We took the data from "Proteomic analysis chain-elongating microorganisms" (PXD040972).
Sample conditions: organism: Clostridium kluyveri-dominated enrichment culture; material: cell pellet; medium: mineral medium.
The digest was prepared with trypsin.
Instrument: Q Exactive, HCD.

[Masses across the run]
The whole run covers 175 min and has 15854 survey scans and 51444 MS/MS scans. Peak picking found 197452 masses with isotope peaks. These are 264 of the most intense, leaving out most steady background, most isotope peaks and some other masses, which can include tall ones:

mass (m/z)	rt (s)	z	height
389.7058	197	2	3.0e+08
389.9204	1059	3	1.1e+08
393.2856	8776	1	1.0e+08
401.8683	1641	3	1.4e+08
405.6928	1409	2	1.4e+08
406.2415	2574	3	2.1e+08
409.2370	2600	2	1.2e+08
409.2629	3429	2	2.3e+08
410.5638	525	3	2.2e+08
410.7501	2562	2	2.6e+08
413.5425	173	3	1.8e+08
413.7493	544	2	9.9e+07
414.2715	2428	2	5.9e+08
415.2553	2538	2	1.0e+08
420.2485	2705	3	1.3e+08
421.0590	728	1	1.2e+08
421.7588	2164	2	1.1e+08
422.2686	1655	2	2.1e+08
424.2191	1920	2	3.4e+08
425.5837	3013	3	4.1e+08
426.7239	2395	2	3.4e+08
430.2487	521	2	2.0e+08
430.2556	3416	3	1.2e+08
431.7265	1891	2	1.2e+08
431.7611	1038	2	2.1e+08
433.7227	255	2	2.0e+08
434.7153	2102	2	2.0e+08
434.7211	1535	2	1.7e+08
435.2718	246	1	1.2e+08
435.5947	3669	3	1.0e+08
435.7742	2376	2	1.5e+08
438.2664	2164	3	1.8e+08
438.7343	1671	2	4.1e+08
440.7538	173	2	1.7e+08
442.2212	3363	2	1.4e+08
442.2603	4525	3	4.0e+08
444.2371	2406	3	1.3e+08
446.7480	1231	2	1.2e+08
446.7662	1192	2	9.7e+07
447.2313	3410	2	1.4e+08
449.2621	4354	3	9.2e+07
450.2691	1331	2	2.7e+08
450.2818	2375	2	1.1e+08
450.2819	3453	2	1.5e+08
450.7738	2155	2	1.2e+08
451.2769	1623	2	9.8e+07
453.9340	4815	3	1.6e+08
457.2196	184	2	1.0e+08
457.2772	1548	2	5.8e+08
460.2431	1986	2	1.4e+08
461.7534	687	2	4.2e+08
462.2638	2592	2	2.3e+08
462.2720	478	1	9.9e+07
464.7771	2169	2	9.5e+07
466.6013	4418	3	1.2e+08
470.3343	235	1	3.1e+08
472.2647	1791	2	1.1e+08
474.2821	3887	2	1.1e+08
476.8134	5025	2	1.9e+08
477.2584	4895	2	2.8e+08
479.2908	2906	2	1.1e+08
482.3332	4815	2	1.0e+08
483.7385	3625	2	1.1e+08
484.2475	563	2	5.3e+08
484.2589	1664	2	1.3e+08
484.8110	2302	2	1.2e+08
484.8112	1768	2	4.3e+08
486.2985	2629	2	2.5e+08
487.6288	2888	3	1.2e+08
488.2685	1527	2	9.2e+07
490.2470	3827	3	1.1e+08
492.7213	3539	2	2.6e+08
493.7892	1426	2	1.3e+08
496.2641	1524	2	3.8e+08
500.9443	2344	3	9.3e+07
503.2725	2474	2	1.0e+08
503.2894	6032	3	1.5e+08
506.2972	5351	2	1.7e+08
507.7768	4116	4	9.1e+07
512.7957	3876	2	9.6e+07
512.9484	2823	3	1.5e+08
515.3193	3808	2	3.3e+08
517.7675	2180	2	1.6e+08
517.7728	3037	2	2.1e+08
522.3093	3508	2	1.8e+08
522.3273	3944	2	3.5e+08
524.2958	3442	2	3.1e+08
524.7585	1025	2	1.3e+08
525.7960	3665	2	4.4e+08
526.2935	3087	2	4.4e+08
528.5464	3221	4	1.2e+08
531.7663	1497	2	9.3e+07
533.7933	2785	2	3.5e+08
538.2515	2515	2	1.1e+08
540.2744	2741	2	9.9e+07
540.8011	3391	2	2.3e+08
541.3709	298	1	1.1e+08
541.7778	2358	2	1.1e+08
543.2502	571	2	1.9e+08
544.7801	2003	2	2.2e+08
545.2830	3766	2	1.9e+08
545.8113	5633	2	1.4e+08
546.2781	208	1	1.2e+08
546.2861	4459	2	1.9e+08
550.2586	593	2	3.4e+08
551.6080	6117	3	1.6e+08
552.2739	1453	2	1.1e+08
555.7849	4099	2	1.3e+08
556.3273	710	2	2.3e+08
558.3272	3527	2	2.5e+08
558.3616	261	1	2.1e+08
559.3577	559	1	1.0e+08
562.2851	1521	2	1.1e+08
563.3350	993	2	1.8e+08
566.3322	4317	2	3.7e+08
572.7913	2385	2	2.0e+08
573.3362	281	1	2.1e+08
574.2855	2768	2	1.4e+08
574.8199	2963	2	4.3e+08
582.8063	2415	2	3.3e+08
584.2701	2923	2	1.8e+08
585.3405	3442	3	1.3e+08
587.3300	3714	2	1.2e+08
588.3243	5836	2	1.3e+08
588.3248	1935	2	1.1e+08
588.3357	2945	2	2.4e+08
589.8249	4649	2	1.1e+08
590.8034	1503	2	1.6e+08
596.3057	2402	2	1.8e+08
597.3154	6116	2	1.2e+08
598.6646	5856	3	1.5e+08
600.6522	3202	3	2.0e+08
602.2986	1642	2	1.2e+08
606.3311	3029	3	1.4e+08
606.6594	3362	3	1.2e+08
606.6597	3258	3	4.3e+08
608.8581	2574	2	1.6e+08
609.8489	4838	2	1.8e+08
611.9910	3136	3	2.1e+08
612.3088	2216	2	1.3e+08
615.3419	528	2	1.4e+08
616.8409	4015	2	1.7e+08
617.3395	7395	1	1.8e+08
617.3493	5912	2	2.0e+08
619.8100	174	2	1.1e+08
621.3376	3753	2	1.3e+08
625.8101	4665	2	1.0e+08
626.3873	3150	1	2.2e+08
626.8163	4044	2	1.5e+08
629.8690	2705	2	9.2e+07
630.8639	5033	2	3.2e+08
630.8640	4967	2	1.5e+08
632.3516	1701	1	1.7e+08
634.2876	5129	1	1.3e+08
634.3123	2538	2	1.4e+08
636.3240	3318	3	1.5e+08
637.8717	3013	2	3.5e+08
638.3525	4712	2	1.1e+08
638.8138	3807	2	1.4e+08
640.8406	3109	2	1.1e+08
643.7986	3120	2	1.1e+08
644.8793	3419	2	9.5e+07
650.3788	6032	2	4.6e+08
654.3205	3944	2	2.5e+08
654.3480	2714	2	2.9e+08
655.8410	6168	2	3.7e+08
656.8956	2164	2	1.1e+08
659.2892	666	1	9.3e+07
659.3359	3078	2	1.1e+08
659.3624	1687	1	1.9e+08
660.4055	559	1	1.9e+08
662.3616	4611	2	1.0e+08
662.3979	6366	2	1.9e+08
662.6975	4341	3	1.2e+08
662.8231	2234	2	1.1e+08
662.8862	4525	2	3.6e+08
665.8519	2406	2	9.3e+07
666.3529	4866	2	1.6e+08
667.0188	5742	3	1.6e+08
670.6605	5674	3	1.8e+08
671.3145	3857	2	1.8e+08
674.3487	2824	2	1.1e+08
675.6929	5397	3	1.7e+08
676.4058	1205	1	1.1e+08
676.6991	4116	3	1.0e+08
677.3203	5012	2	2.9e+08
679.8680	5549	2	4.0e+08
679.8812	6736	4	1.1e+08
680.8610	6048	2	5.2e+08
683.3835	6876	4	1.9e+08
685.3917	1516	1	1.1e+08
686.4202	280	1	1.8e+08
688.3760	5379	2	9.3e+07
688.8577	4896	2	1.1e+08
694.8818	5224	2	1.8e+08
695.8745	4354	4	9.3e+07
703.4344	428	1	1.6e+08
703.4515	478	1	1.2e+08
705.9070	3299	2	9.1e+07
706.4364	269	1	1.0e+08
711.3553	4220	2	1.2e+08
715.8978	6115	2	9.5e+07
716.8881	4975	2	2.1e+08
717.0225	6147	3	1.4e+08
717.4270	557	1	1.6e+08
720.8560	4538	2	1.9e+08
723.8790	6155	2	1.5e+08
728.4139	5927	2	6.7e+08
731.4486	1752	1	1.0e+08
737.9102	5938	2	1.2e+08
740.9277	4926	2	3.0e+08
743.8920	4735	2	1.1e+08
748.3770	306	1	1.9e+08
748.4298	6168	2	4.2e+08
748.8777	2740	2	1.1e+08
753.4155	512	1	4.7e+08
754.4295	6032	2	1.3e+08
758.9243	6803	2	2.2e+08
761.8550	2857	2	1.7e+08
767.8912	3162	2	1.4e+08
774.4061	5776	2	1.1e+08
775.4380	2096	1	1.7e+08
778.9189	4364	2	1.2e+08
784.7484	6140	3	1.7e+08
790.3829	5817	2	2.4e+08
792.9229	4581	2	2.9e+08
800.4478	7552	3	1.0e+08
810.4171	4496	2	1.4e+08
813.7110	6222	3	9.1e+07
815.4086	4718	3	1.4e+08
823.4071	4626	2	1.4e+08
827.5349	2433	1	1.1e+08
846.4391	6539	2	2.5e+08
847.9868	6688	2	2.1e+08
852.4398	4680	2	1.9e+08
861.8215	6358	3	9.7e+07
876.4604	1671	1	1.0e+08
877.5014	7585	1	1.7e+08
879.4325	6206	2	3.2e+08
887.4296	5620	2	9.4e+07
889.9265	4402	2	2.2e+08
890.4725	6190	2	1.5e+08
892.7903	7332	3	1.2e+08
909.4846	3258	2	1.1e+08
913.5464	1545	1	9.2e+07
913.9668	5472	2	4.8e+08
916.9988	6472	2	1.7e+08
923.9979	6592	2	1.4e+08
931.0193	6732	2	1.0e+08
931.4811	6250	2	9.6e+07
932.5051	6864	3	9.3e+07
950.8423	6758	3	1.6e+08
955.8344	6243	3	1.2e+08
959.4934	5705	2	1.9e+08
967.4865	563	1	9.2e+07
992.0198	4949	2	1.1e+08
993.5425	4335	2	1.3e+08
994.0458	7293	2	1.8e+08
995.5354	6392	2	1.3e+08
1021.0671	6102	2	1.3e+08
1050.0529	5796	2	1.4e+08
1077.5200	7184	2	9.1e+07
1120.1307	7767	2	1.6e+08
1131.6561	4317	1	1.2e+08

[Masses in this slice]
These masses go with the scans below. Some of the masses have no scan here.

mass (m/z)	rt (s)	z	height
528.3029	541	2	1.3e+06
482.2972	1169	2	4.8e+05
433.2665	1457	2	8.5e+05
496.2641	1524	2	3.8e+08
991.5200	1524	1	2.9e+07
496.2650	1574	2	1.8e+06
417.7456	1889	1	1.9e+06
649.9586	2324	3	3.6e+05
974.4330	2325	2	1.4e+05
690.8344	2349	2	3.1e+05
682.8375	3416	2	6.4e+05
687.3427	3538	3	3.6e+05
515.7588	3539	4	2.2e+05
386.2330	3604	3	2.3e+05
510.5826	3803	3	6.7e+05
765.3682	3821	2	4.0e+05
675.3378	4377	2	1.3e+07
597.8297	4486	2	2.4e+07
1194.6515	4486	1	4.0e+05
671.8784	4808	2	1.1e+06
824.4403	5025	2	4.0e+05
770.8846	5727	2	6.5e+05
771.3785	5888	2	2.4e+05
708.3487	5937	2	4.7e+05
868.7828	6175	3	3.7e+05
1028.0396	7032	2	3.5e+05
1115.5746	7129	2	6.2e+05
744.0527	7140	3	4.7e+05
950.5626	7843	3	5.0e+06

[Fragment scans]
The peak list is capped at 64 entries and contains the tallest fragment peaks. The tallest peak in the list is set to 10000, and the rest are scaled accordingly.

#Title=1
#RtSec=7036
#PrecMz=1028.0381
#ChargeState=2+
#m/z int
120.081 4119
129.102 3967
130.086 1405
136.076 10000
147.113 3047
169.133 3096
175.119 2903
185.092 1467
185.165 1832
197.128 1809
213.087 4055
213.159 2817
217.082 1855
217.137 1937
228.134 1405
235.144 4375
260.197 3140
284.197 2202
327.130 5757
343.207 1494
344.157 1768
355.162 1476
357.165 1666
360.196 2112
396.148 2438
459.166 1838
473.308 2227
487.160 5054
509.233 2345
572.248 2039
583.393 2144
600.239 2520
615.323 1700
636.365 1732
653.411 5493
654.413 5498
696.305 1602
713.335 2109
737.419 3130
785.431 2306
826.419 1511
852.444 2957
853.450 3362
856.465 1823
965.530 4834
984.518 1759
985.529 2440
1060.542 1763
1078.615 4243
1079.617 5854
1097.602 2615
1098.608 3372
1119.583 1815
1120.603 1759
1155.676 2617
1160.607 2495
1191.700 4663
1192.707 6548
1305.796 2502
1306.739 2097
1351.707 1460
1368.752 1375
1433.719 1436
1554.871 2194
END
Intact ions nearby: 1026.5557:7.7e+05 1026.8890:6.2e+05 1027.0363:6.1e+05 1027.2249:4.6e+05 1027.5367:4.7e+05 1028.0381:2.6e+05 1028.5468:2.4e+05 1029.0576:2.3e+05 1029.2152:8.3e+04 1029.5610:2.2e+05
What each peak is: 147.113 -> y1+, 260.197 -> y2+, 473.308 -> y4+, 737.419 -> y6+, 852.444 -> y7+, 965.530 -> y8+, 1078.615 -> y9+, 1191.700 -> y10+, 360.196 -> b3+, 129.102 -> y1-H2O+, 130.086 -> y1-NH3+, 235.144 -> a2+, 327.130 -> internal PDN, 487.160 -> internal PDNC[Carbamidomethyl], 136.076 -> imm Y, 853.450 -> y7+ isotope, 1079.617 -> y9+ isotope, 1192.707 -> y10+ isotope
Candidate: VYPDNC[Carbamidomethyl]ILLIDTYNVLK selected as M+2
Estimated probability: 90%
Other candidates: VYPDN[Deamidated]C[Carbamidomethyl]ILLIDTYNVLK selected as M+1 (5%)

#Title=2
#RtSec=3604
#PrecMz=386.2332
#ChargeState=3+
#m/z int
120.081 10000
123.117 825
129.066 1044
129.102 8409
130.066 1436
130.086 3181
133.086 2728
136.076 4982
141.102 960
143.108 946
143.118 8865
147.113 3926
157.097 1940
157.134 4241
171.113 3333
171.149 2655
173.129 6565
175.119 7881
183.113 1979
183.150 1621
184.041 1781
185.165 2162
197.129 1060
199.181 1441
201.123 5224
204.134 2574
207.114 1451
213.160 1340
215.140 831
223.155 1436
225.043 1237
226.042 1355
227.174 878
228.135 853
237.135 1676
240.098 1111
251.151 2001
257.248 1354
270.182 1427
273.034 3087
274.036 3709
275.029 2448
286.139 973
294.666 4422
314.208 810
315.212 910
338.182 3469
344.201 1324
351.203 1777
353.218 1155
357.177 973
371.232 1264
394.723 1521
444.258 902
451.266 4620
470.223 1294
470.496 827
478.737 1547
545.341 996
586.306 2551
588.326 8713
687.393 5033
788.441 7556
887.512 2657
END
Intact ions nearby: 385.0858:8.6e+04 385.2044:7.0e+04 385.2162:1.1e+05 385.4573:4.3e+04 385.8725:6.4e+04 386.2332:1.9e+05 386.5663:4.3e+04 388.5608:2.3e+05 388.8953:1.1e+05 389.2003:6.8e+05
What each peak is: 175.119 -> y1+, 338.182 -> y2+, 451.266 -> y3+, 588.326 -> y4+, 294.666 -> y4++, 687.393 -> y5+, 344.201 -> y5++, 788.441 -> y6+, 394.723 -> y6++, 887.512 -> y7+, 444.258 -> y7++, 157.097 -> b2+, 270.182 -> b3+, 129.102 -> a2+, 314.208 -> internal LVT, 136.076 -> imm Y
Candidate: VGLVTVHLYR
Estimated probability: 99%
Other candidates: none in contention

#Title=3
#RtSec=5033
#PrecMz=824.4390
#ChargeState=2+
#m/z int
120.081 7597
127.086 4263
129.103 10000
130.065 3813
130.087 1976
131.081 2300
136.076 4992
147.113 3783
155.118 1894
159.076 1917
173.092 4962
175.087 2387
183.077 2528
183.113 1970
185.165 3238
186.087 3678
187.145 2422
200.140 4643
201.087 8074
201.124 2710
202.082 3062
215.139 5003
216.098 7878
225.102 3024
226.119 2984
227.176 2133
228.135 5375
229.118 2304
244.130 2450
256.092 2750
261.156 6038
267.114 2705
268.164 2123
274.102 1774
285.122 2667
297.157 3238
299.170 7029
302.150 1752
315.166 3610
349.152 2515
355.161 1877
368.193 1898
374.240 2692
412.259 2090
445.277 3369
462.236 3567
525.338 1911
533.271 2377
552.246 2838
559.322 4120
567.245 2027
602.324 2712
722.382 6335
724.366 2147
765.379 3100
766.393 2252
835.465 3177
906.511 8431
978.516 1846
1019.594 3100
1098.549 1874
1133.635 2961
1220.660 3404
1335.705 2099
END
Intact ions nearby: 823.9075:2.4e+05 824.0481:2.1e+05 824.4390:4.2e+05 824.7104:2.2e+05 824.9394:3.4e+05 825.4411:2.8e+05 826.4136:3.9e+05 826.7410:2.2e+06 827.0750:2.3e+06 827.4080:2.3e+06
What each peak is: 147.113 -> y1+, 261.156 -> y2+, 374.240 -> y3+, 445.277 -> y4+, 559.322 -> y5+, 722.382 -> y6+, 835.465 -> y7+, 906.511 -> y8+, 1019.594 -> y9+, 1133.635 -> y10+, 1220.660 -> y11+, 201.087 -> b2+, 129.103 -> y1-H2O+, 130.087 -> y1-NH3+, 244.130 -> y2-NH3+, 602.324 -> y11-NH3++, 183.077 -> b2-H2O+, 724.366 -> b7-H2O+, 173.092 -> a2+, 297.157 -> internal INS-H2O, 299.170 -> internal AIN, 315.166 -> internal INS, 349.152 -> internal YNA, 412.259 -> internal NLAI, 462.236 -> internal AIYN, 136.076 -> imm Y
Candidate: EAINSNLAIYNAINK
Estimated probability: 99%
Other candidates: none in contention

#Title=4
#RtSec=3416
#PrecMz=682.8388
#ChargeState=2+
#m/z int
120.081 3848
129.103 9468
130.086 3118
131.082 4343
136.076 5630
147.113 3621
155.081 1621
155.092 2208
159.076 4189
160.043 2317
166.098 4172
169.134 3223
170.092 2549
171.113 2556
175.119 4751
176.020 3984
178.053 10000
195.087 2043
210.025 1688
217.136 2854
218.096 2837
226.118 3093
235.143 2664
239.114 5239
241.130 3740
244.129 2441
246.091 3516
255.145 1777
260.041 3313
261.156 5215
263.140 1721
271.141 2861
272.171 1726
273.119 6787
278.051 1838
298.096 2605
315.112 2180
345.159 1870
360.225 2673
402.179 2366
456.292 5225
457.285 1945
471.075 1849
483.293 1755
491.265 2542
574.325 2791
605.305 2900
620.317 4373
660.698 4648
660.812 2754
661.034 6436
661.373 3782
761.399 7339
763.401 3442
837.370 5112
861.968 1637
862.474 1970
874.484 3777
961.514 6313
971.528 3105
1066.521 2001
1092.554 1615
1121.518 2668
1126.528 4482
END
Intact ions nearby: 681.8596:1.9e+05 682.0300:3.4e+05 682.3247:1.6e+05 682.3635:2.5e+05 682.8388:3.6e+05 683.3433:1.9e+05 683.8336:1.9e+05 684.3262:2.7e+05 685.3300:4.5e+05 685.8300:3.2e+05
What each peak is: 147.113 -> y1+, 261.156 -> y2+, 360.225 -> y3+, 491.265 -> y4+, 605.305 -> y5+, 761.399 -> y7+, 874.484 -> y8+, 961.514 -> y9+, 1092.554 -> y10+, 159.076 -> b2+, 273.119 -> b3+, 129.103 -> y1-H2O+, 130.086 -> y1-NH3+, 244.129 -> y2-NH3+, 131.082 -> a2+, 271.141 -> internal GVN, 345.159 -> internal VNM, 402.179 -> internal GVNM
Candidate: SANMSIGVNMVNK
Estimated probability: 99%
Other candidates: none in contention

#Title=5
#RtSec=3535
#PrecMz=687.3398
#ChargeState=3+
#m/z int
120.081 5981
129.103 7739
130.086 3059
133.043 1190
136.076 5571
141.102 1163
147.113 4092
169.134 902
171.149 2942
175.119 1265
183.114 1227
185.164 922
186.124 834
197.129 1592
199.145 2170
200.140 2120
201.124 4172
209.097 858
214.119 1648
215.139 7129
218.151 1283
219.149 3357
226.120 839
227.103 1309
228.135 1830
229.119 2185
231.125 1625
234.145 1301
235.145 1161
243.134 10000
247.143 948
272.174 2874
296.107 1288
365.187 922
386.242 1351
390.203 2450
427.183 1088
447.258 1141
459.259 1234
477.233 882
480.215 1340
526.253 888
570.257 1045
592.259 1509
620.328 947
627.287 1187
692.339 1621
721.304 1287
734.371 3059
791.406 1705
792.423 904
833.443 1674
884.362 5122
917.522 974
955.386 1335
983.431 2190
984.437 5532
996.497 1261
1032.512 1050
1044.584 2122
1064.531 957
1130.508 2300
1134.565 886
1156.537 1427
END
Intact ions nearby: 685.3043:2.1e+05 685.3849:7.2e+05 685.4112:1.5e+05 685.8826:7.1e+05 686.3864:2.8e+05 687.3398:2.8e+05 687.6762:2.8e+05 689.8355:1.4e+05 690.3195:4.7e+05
What each peak is: 147.113 -> y1+, 620.328 -> y6+, 734.371 -> y7+, 833.443 -> y8+, 996.497 -> y9+, 1156.537 -> y10+, 692.339 -> b6+, 791.406 -> b7+, 1064.531 -> b9+, 129.103 -> y1-H2O+, 130.086 -> y1-NH3+, 570.257 -> y10-NH3++, 133.043 -> imm C(cam), 136.076 -> imm Y
Candidate: KHPEAEVIC[Carbamidomethyl]YVNSSAEVK
Estimated probability: 90%
Other candidates: none in contention

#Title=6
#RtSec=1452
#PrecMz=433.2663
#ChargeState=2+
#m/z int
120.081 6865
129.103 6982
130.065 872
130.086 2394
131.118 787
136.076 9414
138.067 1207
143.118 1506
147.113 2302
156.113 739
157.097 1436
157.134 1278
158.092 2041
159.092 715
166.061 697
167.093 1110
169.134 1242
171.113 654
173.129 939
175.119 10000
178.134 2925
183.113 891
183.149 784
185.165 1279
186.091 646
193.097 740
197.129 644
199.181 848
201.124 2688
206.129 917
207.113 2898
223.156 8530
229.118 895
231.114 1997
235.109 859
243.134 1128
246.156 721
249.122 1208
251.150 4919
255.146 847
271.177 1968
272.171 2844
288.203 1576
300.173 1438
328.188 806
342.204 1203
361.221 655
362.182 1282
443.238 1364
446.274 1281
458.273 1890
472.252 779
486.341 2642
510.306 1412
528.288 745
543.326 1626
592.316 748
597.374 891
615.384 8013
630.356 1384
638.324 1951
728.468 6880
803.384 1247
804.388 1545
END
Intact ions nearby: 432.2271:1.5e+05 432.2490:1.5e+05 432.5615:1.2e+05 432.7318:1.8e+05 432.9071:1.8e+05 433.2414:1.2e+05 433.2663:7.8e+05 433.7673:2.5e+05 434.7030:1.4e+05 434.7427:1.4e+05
What each peak is: 175.119 -> y1+, 288.203 -> y2+, 486.341 -> y4+, 615.384 -> y5+, 728.468 -> y6+, 251.150 -> b2+, 158.092 -> y1-NH3+, 271.177 -> y2-NH3+, 597.374 -> y5-H2O+, 362.182 -> b3-H2O+, 223.156 -> a2+, 328.188 -> internal EVV, 342.204 -> internal LEV
Candidate: HLEVVIR
Estimated probability: 95%
Other candidates: none in contention

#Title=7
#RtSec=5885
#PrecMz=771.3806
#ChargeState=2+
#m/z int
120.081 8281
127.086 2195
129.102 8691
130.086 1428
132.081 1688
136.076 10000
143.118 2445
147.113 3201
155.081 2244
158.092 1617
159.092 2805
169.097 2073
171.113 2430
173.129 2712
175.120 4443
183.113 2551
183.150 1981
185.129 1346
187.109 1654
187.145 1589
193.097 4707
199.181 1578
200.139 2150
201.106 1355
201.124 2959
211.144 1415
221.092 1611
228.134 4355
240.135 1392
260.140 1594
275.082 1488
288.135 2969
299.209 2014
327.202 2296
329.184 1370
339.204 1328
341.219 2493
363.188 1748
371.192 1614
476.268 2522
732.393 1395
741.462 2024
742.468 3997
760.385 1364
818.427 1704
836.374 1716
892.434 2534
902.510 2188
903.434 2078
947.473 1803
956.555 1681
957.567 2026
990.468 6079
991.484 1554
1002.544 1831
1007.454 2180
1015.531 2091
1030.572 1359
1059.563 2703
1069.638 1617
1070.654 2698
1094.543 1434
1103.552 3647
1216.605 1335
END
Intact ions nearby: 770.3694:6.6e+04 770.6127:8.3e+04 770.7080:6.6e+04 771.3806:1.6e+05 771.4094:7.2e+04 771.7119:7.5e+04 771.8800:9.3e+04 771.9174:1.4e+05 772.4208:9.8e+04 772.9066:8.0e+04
What each peak is: 147.113 -> y1+, 363.188 -> y3+, 476.268 -> y4+, 818.427 -> y7+, 947.473 -> y8+, 1094.543 -> y9+, 221.092 -> b2+, 129.102 -> y1-H2O+, 130.086 -> y1-NH3+, 193.097 -> a2+, 341.219 -> internal NIL, 120.081 -> imm F, 136.076 -> imm Y
Candidate: GYINFEN[Deamidated]NILSEK
Estimated probability: 45%
Other candidates: GYINFENN[Deamidated]ILSEK (40%)

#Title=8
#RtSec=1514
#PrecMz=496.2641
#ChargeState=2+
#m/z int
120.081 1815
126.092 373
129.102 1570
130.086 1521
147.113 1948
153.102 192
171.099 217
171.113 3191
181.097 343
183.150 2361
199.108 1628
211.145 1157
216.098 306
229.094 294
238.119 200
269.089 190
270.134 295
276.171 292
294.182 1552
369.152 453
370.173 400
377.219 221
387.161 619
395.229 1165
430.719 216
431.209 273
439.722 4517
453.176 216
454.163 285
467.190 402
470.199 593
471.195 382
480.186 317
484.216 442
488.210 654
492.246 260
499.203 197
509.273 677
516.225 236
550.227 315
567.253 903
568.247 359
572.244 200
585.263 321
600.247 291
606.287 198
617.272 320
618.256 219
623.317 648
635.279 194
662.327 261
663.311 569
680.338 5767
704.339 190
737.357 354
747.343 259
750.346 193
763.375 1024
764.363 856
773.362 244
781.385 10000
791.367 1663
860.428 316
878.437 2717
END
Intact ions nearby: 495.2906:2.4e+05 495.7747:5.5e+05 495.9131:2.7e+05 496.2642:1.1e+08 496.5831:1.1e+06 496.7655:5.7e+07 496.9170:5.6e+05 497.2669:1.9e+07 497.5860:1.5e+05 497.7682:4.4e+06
What each peak is: 147.113 -> y1+, 294.182 -> y2+, 395.229 -> y3+, 509.273 -> y4+, 623.317 -> y5+, 680.338 -> y6+, 781.385 -> y7+, 878.437 -> y8+, 439.722 -> y8++, 211.145 -> b2+, 129.102 -> y1-H2O+, 130.086 -> y1-NH3+, 276.171 -> y2-H2O+, 377.219 -> y3-H2O+, 492.246 -> y4-NH3+, 606.287 -> y5-NH3+, 662.327 -> y6-H2O+, 663.311 -> y6-NH3+, 763.375 -> y7-H2O+, 764.363 -> y7-NH3+, 860.428 -> y8-H2O+, 430.719 -> y8-H2O++, 431.209 -> y8-NH3++, 183.150 -> a2+, 171.113 -> internal PT-CO, 181.097 -> internal PT-H2O, 199.108 -> internal PT, 216.098 -> internal NT, 229.094 -> internal NN, 370.173 -> internal PTGN, 387.161 -> internal TGNN, 484.216 -> internal PTGNN, 585.263 -> internal PTGNNT, 120.081 -> imm F
Candidate: IPTGNNTFK
Estimated probability: 99%
Other candidates: none in contention

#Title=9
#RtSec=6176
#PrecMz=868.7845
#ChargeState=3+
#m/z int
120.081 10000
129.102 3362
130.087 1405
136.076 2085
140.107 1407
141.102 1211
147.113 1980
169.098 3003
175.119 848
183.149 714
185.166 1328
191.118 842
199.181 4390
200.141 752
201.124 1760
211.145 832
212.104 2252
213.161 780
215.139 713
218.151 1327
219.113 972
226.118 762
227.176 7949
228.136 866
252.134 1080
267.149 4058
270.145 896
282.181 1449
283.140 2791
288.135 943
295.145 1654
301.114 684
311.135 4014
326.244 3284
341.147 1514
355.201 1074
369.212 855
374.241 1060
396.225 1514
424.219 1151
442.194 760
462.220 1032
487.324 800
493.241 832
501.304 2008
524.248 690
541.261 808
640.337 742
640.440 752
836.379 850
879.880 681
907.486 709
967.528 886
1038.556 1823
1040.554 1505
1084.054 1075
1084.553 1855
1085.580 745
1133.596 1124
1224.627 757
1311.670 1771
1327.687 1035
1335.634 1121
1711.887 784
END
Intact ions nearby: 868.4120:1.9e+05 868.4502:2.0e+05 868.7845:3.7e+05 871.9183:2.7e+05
What each peak is: 147.113 -> y1+, 501.304 -> y4+, 907.486 -> y7+, 1711.887 -> y14+, 1040.554 -> y18++, 295.145 -> b2+, 524.248 -> b5+, 129.102 -> y1-H2O+, 130.087 -> y1-NH3+, 267.149 -> a2+, 252.134 -> internal TAP-H2O, 270.145 -> internal TAP, 369.212 -> internal PATV, 120.081 -> imm F, 136.076 -> imm Y
Candidate: FFGTAPATVYENLTAIDKYPEKK selected as M+1
Estimated probability: 90%
Other candidates: none in contention

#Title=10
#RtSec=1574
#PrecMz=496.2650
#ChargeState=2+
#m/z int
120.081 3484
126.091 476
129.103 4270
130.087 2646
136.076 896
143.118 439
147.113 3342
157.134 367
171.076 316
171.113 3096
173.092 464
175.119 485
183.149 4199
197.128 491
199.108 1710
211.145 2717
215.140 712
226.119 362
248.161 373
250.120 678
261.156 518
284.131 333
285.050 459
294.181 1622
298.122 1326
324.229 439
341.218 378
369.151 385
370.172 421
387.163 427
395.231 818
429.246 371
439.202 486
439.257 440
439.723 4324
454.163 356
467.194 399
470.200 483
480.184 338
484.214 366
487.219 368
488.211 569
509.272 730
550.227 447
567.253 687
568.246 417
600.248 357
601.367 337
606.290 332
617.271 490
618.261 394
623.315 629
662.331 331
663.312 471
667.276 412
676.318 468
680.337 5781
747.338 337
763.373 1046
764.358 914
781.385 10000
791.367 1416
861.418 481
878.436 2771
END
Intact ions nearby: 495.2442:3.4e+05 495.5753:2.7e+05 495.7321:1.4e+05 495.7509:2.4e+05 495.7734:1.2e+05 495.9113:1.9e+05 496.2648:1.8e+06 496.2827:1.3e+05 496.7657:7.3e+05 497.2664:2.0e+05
Same precursor as scan 8. The peaks in common include that scan's y2+, y3+, y4+, y5+, y6+, y7+, y8+ and y8++.
What each peak is: 147.113 -> y1+, 294.181 -> y2+, 395.231 -> y3+, 509.272 -> y4+, 623.315 -> y5+, 680.337 -> y6+, 781.385 -> y7+, 878.436 -> y8+, 439.723 -> y8++, 211.145 -> b2+, 129.103 -> y1-H2O+, 130.087 -> y1-NH3+, 606.290 -> y5-NH3+, 662.331 -> y6-H2O+, 663.312 -> y6-NH3+, 763.373 -> y7-H2O+, 764.358 -> y7-NH3+, 861.418 -> y8-NH3+, 183.149 -> a2+, 171.113 -> internal PT-CO, 199.108 -> internal PT, 370.172 -> internal PTGN, 387.163 -> internal TGNN, 484.214 -> internal PTGNN, 120.081 -> imm F
Candidate: IPTGNNTFK
Estimated probability: 99%
Other candidates: none in contention

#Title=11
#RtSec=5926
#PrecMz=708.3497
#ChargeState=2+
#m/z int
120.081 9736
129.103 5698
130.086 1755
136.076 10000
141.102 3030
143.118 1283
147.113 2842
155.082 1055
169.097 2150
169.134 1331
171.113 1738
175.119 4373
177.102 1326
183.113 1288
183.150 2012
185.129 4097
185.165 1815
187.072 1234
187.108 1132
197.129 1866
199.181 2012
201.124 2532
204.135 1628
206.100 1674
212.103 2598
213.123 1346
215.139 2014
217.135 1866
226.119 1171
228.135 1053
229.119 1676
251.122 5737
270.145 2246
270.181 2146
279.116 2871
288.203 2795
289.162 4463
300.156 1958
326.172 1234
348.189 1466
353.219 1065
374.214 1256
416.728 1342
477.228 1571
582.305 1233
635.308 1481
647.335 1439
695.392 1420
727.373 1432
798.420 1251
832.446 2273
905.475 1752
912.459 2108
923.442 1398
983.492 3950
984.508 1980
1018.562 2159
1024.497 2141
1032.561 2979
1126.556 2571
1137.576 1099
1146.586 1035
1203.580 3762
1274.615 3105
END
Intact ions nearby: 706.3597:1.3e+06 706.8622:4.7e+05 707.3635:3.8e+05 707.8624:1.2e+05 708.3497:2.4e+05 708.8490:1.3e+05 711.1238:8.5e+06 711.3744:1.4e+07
What each peak is: 147.113 -> y1+, 204.135 -> y2+, 348.189 -> y4+, 477.228 -> y5+, 647.335 -> y7+, 923.442 -> y9+, 1024.497 -> y10+, 1137.576 -> y11+, 279.116 -> b2+, 129.103 -> y1-H2O+, 130.086 -> y1-NH3+, 187.108 -> y2-NH3+, 251.122 -> a2+, 300.156 -> internal EGI, 120.081 -> imm F
Candidate: MFITFEGIEGSGK
Estimated probability: 99%
Other candidates: none in contention

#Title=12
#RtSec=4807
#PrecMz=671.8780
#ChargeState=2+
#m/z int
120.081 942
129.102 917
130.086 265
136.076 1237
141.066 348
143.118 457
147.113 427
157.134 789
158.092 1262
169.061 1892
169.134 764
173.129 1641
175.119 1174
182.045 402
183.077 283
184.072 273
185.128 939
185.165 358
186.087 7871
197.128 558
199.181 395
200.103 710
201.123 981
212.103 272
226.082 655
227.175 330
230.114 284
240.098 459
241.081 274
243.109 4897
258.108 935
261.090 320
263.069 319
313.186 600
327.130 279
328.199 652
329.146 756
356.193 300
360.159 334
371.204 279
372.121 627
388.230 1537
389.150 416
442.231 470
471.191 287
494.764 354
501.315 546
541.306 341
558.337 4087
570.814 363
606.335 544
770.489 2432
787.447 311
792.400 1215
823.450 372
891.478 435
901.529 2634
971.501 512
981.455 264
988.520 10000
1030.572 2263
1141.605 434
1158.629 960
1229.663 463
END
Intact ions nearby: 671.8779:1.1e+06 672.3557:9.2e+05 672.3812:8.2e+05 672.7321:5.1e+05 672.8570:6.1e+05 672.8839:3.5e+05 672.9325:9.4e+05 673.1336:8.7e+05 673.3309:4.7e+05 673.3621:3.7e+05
What each peak is: 175.119 -> y1+, 388.230 -> y4+, 501.315 -> y5+, 558.337 -> y6+, 770.489 -> y8+, 901.529 -> y9+, 1030.572 -> y10+, 1158.629 -> y11+, 1229.663 -> y12+, 185.128 -> b2+, 313.186 -> b3+, 442.231 -> b4+, 158.092 -> y1-NH3+, 371.204 -> y4-NH3+, 541.306 -> y6-NH3+, 1141.605 -> y11-NH3+, 570.814 -> y11-H2O++, 606.335 -> y12-H2O++, 157.134 -> a2+, 329.146 -> internal AQE, 360.159 -> internal EMV, 389.150 -> internal QEM
Candidate: IAQEMVLGIGGVR
Estimated probability: 99%
Other candidates: none in contention

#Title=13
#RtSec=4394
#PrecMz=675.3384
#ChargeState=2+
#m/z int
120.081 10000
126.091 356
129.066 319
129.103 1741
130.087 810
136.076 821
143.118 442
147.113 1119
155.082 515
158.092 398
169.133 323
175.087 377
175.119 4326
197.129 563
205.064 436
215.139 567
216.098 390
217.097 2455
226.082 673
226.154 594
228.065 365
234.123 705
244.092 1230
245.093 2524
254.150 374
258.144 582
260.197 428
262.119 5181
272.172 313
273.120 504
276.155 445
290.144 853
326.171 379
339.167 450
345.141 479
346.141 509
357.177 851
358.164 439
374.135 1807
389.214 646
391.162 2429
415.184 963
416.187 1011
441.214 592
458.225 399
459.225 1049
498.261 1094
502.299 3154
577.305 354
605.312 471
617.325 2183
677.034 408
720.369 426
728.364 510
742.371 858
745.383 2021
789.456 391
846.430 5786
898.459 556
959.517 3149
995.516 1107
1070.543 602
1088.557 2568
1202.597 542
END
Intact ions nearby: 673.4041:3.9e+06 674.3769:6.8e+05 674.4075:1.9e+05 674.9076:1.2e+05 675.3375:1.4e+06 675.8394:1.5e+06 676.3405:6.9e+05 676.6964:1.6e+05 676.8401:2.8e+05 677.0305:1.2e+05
What each peak is: 175.119 -> y1+, 290.144 -> y2+, 389.214 -> y3+, 502.299 -> y4+, 617.325 -> y5+, 745.383 -> y6+, 846.430 -> y7+, 959.517 -> y8+, 1088.557 -> y9+, 1202.597 -> y10+, 262.119 -> b2+, 391.162 -> b3+, 158.092 -> y1-NH3+, 273.120 -> y2-NH3+, 728.364 -> y6-NH3+, 1070.543 -> y9-H2O+, 245.093 -> b2-NH3+, 374.135 -> b3-NH3+, 234.123 -> a2+, 197.129 -> internal LT-H2O, 215.139 -> internal LT, 216.098 -> internal NE-CO, 226.082 -> internal NE-H2O, 244.092 -> internal NE, 339.167 -> internal NEL-H2O, 345.141 -> internal TQD, 357.177 -> internal NEL, 458.225 -> internal NELT, 120.081 -> imm F
Candidate: FNELTQDLVDR
Estimated probability: 99%
Other candidates: none in contention

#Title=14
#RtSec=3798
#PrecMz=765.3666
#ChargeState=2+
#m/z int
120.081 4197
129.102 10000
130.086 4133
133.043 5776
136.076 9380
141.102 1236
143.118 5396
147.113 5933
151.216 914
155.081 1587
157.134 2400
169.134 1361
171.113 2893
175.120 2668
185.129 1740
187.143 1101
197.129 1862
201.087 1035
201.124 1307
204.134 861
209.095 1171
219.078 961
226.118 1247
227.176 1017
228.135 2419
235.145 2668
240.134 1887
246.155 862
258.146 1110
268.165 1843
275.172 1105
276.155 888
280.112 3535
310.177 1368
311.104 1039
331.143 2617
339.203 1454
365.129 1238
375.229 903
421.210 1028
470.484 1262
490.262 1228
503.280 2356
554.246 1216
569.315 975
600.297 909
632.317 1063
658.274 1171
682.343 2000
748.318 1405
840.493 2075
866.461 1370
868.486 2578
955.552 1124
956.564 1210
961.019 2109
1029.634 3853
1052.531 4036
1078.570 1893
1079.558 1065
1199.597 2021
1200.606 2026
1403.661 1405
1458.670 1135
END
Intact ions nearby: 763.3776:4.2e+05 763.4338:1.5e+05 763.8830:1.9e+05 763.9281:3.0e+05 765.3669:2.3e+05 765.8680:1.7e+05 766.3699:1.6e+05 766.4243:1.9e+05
What each peak is: 147.113 -> y1+, 310.177 -> y2+, 554.246 -> y4+, 682.343 -> y5+, 866.461 -> y7+, 1052.531 -> y9+, 1199.597 -> y10+, 600.297 -> y10++, 171.113 -> b2+, 331.143 -> b3+, 129.102 -> y1-H2O+, 130.086 -> y1-NH3+, 421.210 -> y3-H2O+, 143.118 -> a2+, 365.129 -> internal C[Carbamidomethyl]FG, 120.081 -> imm F, 133.043 -> imm C(cam), 136.076 -> imm Y, 1200.606 -> y10+ isotope
Candidate: AVC[Carbamidomethyl]FGEALKDEYK
Estimated probability: 99%
Other candidates: none in contention

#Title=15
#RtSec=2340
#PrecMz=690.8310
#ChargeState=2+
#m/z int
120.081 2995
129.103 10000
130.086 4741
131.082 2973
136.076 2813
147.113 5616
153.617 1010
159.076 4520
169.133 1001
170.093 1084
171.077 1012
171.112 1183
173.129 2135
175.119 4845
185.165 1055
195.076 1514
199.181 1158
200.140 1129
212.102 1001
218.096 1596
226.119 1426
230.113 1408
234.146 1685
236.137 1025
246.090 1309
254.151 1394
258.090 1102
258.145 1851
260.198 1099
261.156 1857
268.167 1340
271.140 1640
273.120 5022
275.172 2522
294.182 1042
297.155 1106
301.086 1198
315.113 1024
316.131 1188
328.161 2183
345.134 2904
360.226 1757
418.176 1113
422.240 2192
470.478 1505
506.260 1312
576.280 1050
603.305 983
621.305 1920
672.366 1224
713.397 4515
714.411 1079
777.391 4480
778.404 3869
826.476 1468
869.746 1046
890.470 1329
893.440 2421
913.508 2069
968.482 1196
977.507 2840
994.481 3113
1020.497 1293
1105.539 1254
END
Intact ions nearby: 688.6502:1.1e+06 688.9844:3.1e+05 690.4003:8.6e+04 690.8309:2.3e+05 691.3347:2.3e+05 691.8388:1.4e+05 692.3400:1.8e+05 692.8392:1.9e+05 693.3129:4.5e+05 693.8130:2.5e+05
Against scan 4, this peptide measures about 15.98 Da heavier. Shared peaks include that scan's b2+, b3+, y1+, y2+ and y3+. Shifted by that mass: scan 4's y5+ to 621.305, y7+ to 777.391, y8+ to 890.470, y9+ to 977.507.
What each peak is: 147.113 -> y1+, 261.156 -> y2+, 360.226 -> y3+, 621.305 -> y5+, 777.391 -> y7+, 890.470 -> y8+, 977.507 -> y9+, 159.076 -> b2+, 273.120 -> b3+, 129.103 -> y1-H2O+, 130.086 -> y1-NH3+, 713.397 -> y7-CH4SO+, 826.476 -> y8-CH4SO+, 913.508 -> y9-CH4SO+, 131.082 -> a2+, 258.145 -> internal SIG, 271.140 -> internal GVN, 418.176 -> internal GVNM[Oxidation]
Candidate: SANMSIGVNM[Oxidation]VNK
Estimated probability: 99%
Other candidates: none in contention

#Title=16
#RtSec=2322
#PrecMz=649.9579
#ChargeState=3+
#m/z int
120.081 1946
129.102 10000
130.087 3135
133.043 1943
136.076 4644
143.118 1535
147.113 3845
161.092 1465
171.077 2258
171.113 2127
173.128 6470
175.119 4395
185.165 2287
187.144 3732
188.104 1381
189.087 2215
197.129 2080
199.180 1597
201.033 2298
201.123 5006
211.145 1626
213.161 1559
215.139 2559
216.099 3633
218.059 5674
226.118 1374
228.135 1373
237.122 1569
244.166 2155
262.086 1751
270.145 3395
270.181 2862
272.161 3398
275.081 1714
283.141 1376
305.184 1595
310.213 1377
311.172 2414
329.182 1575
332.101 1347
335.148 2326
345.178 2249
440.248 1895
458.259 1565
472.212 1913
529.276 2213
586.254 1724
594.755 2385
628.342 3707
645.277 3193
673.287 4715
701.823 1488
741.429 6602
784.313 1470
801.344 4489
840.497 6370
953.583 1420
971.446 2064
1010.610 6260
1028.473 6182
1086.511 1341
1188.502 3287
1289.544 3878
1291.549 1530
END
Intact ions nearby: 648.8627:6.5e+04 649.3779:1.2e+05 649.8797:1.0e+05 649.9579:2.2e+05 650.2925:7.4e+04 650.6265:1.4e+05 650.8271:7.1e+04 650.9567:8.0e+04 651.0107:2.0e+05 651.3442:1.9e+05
What each peak is: 175.119 -> y1+, 335.148 -> y2+, 472.212 -> y3+, 586.254 -> y4+, 673.287 -> y5+, 801.344 -> y6+, 971.446 -> y8+, 1028.473 -> y9+, 1188.502 -> y10+, 594.755 -> y10++, 1289.544 -> y11+, 645.277 -> y11++, 701.823 -> y12++, 218.059 -> b2+, 332.101 -> b3+, 784.313 -> y6-NH3+, 228.135 -> internal GGI, 275.081 -> internal C[Carbamidomethyl]GG, 311.172 -> internal NTL-H2O, 329.182 -> internal NTL, 133.043 -> imm C(cam)
Candidate: GC[Carbamidomethyl]NTLITC[Carbamidomethyl]GGIQSNHC[Carbamidomethyl]R
Estimated probability: 99%
Other candidates: none in contention

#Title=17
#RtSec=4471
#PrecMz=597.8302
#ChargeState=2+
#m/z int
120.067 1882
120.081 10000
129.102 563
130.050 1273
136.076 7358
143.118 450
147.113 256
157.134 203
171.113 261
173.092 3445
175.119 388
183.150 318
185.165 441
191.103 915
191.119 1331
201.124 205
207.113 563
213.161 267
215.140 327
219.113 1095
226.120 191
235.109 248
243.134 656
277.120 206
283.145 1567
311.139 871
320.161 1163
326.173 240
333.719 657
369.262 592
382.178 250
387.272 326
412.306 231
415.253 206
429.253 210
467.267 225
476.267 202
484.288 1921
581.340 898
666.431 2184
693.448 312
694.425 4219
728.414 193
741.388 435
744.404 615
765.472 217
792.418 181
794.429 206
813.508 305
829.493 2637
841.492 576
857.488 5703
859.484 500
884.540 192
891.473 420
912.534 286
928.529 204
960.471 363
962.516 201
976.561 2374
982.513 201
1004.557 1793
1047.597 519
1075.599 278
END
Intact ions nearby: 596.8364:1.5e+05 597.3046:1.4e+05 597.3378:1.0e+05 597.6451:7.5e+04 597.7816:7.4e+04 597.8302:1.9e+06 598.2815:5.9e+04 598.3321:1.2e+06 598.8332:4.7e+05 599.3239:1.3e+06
What each peak is: 120.067 -> y1+, 191.103 -> y2+, 982.513 -> y8+, 213.161 -> b2+, 369.262 -> b3+, 484.288 -> b4+, 581.340 -> b5+, 694.425 -> b6+, 857.488 -> b7+, 429.253 -> b7++, 1004.557 -> b8+, 1075.599 -> b9+, 173.092 -> y2-H2O+, 320.161 -> y3-H2O+, 467.267 -> b4-NH3+, 185.165 -> a2+, 666.431 -> a6+, 829.493 -> a7+, 976.561 -> a8+, 1047.597 -> a9+, 191.119 -> internal FA-CO, 219.113 -> internal FA, 283.145 -> internal YF-CO, 311.139 -> internal YF, 326.173 -> internal DPI, 382.178 -> internal YFA, 120.081 -> imm F, 136.076 -> imm Y
Candidate: IVRDPIYFAT
Estimated probability: 99%
Other candidates: none in contention

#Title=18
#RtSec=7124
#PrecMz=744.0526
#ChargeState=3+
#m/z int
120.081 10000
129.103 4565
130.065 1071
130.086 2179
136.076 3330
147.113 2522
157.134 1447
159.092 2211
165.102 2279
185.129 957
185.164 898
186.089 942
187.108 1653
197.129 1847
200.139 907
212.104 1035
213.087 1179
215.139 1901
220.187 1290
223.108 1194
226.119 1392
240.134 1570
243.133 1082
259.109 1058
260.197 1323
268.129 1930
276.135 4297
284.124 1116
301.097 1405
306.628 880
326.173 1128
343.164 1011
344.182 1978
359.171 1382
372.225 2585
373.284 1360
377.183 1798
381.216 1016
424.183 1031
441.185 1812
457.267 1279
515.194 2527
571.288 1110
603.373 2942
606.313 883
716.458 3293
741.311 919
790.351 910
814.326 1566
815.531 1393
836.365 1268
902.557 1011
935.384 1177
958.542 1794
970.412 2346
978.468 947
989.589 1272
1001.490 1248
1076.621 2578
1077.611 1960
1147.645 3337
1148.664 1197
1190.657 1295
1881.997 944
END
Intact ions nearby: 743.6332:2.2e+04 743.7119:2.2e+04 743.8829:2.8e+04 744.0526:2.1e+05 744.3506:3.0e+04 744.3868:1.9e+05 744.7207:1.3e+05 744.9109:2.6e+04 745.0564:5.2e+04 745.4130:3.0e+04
What each peak is: 147.113 -> y1+, 260.197 -> y2+, 373.284 -> y3+, 603.373 -> y5+, 716.458 -> y6+, 815.531 -> y7+, 902.557 -> y8+, 989.589 -> y9+, 1076.621 -> y10+, 276.135 -> b2+, 377.183 -> b3+, 741.311 -> b6+, 970.412 -> b9+, 129.103 -> y1-H2O+, 130.086 -> y1-NH3+, 259.109 -> b2-NH3+, 359.171 -> b3-H2O+, 326.173 -> internal LTE-H2O, 344.182 -> internal LTE, 457.267 -> internal LTEL, 120.081 -> imm F
Candidate: FQTFGC[Carbamidomethyl]ASAIASSSVLTELLK
Estimated probability: 99%
Other candidates: none in contention

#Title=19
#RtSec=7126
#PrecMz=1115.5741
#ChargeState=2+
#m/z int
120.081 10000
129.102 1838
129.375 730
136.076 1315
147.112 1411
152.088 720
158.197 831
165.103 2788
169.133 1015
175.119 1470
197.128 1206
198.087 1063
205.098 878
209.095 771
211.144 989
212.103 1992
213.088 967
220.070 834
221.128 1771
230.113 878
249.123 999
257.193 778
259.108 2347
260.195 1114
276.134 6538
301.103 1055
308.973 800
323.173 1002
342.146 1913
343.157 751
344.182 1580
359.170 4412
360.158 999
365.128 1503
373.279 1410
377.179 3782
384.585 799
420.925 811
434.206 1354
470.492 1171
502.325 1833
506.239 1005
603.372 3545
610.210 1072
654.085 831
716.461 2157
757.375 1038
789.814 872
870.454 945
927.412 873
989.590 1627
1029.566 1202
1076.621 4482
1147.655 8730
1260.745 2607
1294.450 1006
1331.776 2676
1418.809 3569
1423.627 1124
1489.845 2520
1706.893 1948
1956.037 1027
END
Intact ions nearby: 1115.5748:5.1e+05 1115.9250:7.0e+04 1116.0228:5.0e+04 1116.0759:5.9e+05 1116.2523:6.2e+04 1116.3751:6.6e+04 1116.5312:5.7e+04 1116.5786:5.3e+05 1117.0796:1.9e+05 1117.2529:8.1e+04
The same neutral mass as scan 18, at another charge and at about the same time. Shared peaks include scan 18's b3+, y1+, y2+, y3+, y5+, y6+, y9+ and y10+.
What each peak is: 147.112 -> y1+, 260.195 -> y2+, 373.279 -> y3+, 502.325 -> y4+, 603.372 -> y5+, 716.461 -> y6+, 989.590 -> y9+, 1076.621 -> y10+, 1147.655 -> y11+, 1260.745 -> y12+, 1331.776 -> y13+, 1418.809 -> y14+, 1489.845 -> y15+, 1706.893 -> y17+, 276.134 -> b2+, 377.179 -> b3+, 129.102 -> y1-H2O+, 259.108 -> b2-NH3+, 359.170 -> b3-H2O+, 360.158 -> b3-NH3+, 506.239 -> b4-H2O+, 205.098 -> internal FG, 212.103 -> internal QT-H2O, 221.128 -> internal TF-CO, 230.113 -> internal QT, 249.123 -> internal TF, 344.182 -> internal LTE, 365.128 -> internal FGC[Carbamidomethyl], 434.206 -> internal QTFG, 120.081 -> imm F
Candidate: FQTFGC[Carbamidomethyl]ASAIASSSVLTELLK
Estimated probability: 99%
Other candidates: none in contention

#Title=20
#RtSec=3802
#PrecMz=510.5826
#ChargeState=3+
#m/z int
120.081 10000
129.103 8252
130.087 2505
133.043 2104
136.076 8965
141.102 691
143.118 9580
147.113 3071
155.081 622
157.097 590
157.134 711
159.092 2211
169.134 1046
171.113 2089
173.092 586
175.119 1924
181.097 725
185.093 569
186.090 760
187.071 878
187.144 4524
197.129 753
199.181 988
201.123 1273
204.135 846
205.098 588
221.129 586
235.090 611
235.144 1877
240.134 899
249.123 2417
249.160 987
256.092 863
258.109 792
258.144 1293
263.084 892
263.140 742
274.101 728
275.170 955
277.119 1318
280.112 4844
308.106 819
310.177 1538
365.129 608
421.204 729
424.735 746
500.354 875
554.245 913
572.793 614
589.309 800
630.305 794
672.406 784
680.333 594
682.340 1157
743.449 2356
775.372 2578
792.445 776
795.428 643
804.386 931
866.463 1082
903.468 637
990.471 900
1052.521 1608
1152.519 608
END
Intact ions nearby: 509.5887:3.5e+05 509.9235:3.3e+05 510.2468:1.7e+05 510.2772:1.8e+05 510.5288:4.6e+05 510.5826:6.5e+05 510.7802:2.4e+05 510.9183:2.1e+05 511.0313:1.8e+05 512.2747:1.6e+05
The same neutral mass as scan 14, in a different charge state and at about the same time. Recurring here: that scan's b2+, y1+, y2+, y4+, y5+, y7+ and y9+.
What each peak is: 147.113 -> y1+, 310.177 -> y2+, 554.245 -> y4+, 682.340 -> y5+, 795.428 -> y6+, 866.463 -> y7+, 1052.521 -> y9+, 171.113 -> b2+, 129.103 -> y1-H2O+, 130.087 -> y1-NH3+, 421.204 -> y3-H2O+, 143.118 -> a2+, 187.071 -> internal GE, 205.098 -> internal FG, 258.109 -> internal GEA, 280.112 -> internal C[Carbamidomethyl]F-CO, 308.106 -> internal C[Carbamidomethyl]F, 365.129 -> internal C[Carbamidomethyl]FG, 120.081 -> imm F, 133.043 -> imm C(cam), 136.076 -> imm Y
Candidate: AVC[Carbamidomethyl]FGEALKDEYK
Estimated probability: 99%
Other candidates: none in contention

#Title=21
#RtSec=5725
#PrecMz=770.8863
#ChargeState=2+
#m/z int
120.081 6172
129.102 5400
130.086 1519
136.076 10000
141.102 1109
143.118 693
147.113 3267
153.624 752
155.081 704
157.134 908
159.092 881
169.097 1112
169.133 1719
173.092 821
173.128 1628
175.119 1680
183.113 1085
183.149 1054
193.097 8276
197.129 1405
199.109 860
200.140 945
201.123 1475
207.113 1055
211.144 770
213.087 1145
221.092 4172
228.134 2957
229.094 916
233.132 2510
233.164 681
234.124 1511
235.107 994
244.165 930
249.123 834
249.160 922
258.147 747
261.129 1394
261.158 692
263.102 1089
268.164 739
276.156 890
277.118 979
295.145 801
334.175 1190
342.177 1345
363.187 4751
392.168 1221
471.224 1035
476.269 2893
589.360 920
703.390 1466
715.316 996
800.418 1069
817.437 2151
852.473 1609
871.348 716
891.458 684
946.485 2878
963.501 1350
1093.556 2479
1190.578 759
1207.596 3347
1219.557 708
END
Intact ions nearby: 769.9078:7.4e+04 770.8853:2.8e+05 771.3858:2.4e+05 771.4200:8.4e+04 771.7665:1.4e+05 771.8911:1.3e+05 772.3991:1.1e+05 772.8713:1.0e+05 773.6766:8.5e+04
What each peak is: 147.113 -> y1+, 276.156 -> y2+, 363.187 -> y3+, 476.269 -> y4+, 589.360 -> y5+, 703.390 -> y6+, 817.437 -> y7+, 946.485 -> y8+, 1093.556 -> y9+, 1207.596 -> y10+, 221.092 -> b2+, 334.175 -> b3+, 129.102 -> y1-H2O+, 130.086 -> y1-NH3+, 258.147 -> y2-H2O+, 800.418 -> y7-NH3+, 1190.578 -> y10-NH3+, 193.097 -> a2+, 173.128 -> internal LS-CO, 183.113 -> internal LS-H2O, 200.140 -> internal IN-CO, 201.123 -> internal LS, 228.134 -> internal IN, 229.094 -> internal NN, 249.123 -> internal FE-CO, 277.118 -> internal FE, 342.177 -> internal NNI, 120.081 -> imm F, 136.076 -> imm Y
Candidate: GYINFENNILSEK
Estimated probability: 99%
Other candidates: none in contention

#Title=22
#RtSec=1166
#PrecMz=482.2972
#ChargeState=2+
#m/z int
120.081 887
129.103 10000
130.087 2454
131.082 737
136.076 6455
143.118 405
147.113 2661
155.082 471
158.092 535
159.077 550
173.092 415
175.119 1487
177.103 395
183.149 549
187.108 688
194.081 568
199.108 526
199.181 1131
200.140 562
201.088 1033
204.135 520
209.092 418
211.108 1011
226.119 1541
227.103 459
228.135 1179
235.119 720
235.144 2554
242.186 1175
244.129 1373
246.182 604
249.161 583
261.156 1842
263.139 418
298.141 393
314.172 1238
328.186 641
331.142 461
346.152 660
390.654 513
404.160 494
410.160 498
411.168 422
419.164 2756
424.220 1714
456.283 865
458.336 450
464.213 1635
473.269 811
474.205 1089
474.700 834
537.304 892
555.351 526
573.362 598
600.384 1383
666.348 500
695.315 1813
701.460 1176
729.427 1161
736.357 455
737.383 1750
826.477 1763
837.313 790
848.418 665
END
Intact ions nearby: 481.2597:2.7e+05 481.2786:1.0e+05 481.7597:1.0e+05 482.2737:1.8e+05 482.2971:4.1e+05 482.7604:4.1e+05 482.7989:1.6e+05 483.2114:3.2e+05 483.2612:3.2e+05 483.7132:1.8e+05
What each peak is: 147.113 -> y1+, 246.182 -> y2+, 458.336 -> y4+, 573.362 -> y5+, 701.460 -> y6+, 263.139 -> b2+, 129.103 -> y1-H2O+, 130.087 -> y1-NH3+, 555.351 -> y5-H2O+, 235.144 -> a2+, 328.186 -> internal DIV, 456.283 -> internal VKDI, 136.076 -> imm Y
Candidate: YVKDIVVK
Estimated probability: 99%
Other candidates: none in contention

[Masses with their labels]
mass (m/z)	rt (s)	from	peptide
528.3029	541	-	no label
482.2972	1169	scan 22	YVKDIVVK
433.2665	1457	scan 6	HLEVVIR
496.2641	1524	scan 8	IPTGNNTFK
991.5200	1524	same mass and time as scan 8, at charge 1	IPTGNNTFK
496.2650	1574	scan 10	IPTGNNTFK
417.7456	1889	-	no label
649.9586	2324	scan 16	GC[Carbamidomethyl]NTLITC[Carbamidomethyl]GGIQSNHC[Carbamidomethyl]R
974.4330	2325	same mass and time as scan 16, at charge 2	GC[Carbamidomethyl]NTLITC[Carbamidomethyl]GGIQSNHC[Carbamidomethyl]R
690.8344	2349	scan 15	SANMSIGVNM[Oxidation]VNK
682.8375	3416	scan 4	SANMSIGVNMVNK
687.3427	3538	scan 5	KHPEAEVIC[Carbamidomethyl]YVNSSAEVK
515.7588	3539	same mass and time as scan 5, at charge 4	KHPEAEVIC[Carbamidomethyl]YVNSSAEVK
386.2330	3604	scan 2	VGLVTVHLYR
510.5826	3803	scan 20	AVC[Carbamidomethyl]FGEALKDEYK
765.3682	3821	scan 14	AVC[Carbamidomethyl]FGEALKDEYK
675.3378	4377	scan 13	FNELTQDLVDR
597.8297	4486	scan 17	IVRDPIYFAT
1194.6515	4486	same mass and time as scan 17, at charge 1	IVRDPIYFAT
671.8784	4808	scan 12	IAQEMVLGIGGVR
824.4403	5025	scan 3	EAINSNLAIYNAINK
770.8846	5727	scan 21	GYINFENNILSEK
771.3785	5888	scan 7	GYINFEN[Deamidated]NILSEK (site uncertain)
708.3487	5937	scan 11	MFITFEGIEGSGK
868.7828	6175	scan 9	FFGTAPATVYENLTAIDKYPEKK selected as M+1
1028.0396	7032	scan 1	VYPDNC[Carbamidomethyl]ILLIDTYNVLK selected as M+2
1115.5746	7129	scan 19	FQTFGC[Carbamidomethyl]ASAIASSSVLTELLK
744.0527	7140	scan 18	FQTFGC[Carbamidomethyl]ASAIASSSVLTELLK
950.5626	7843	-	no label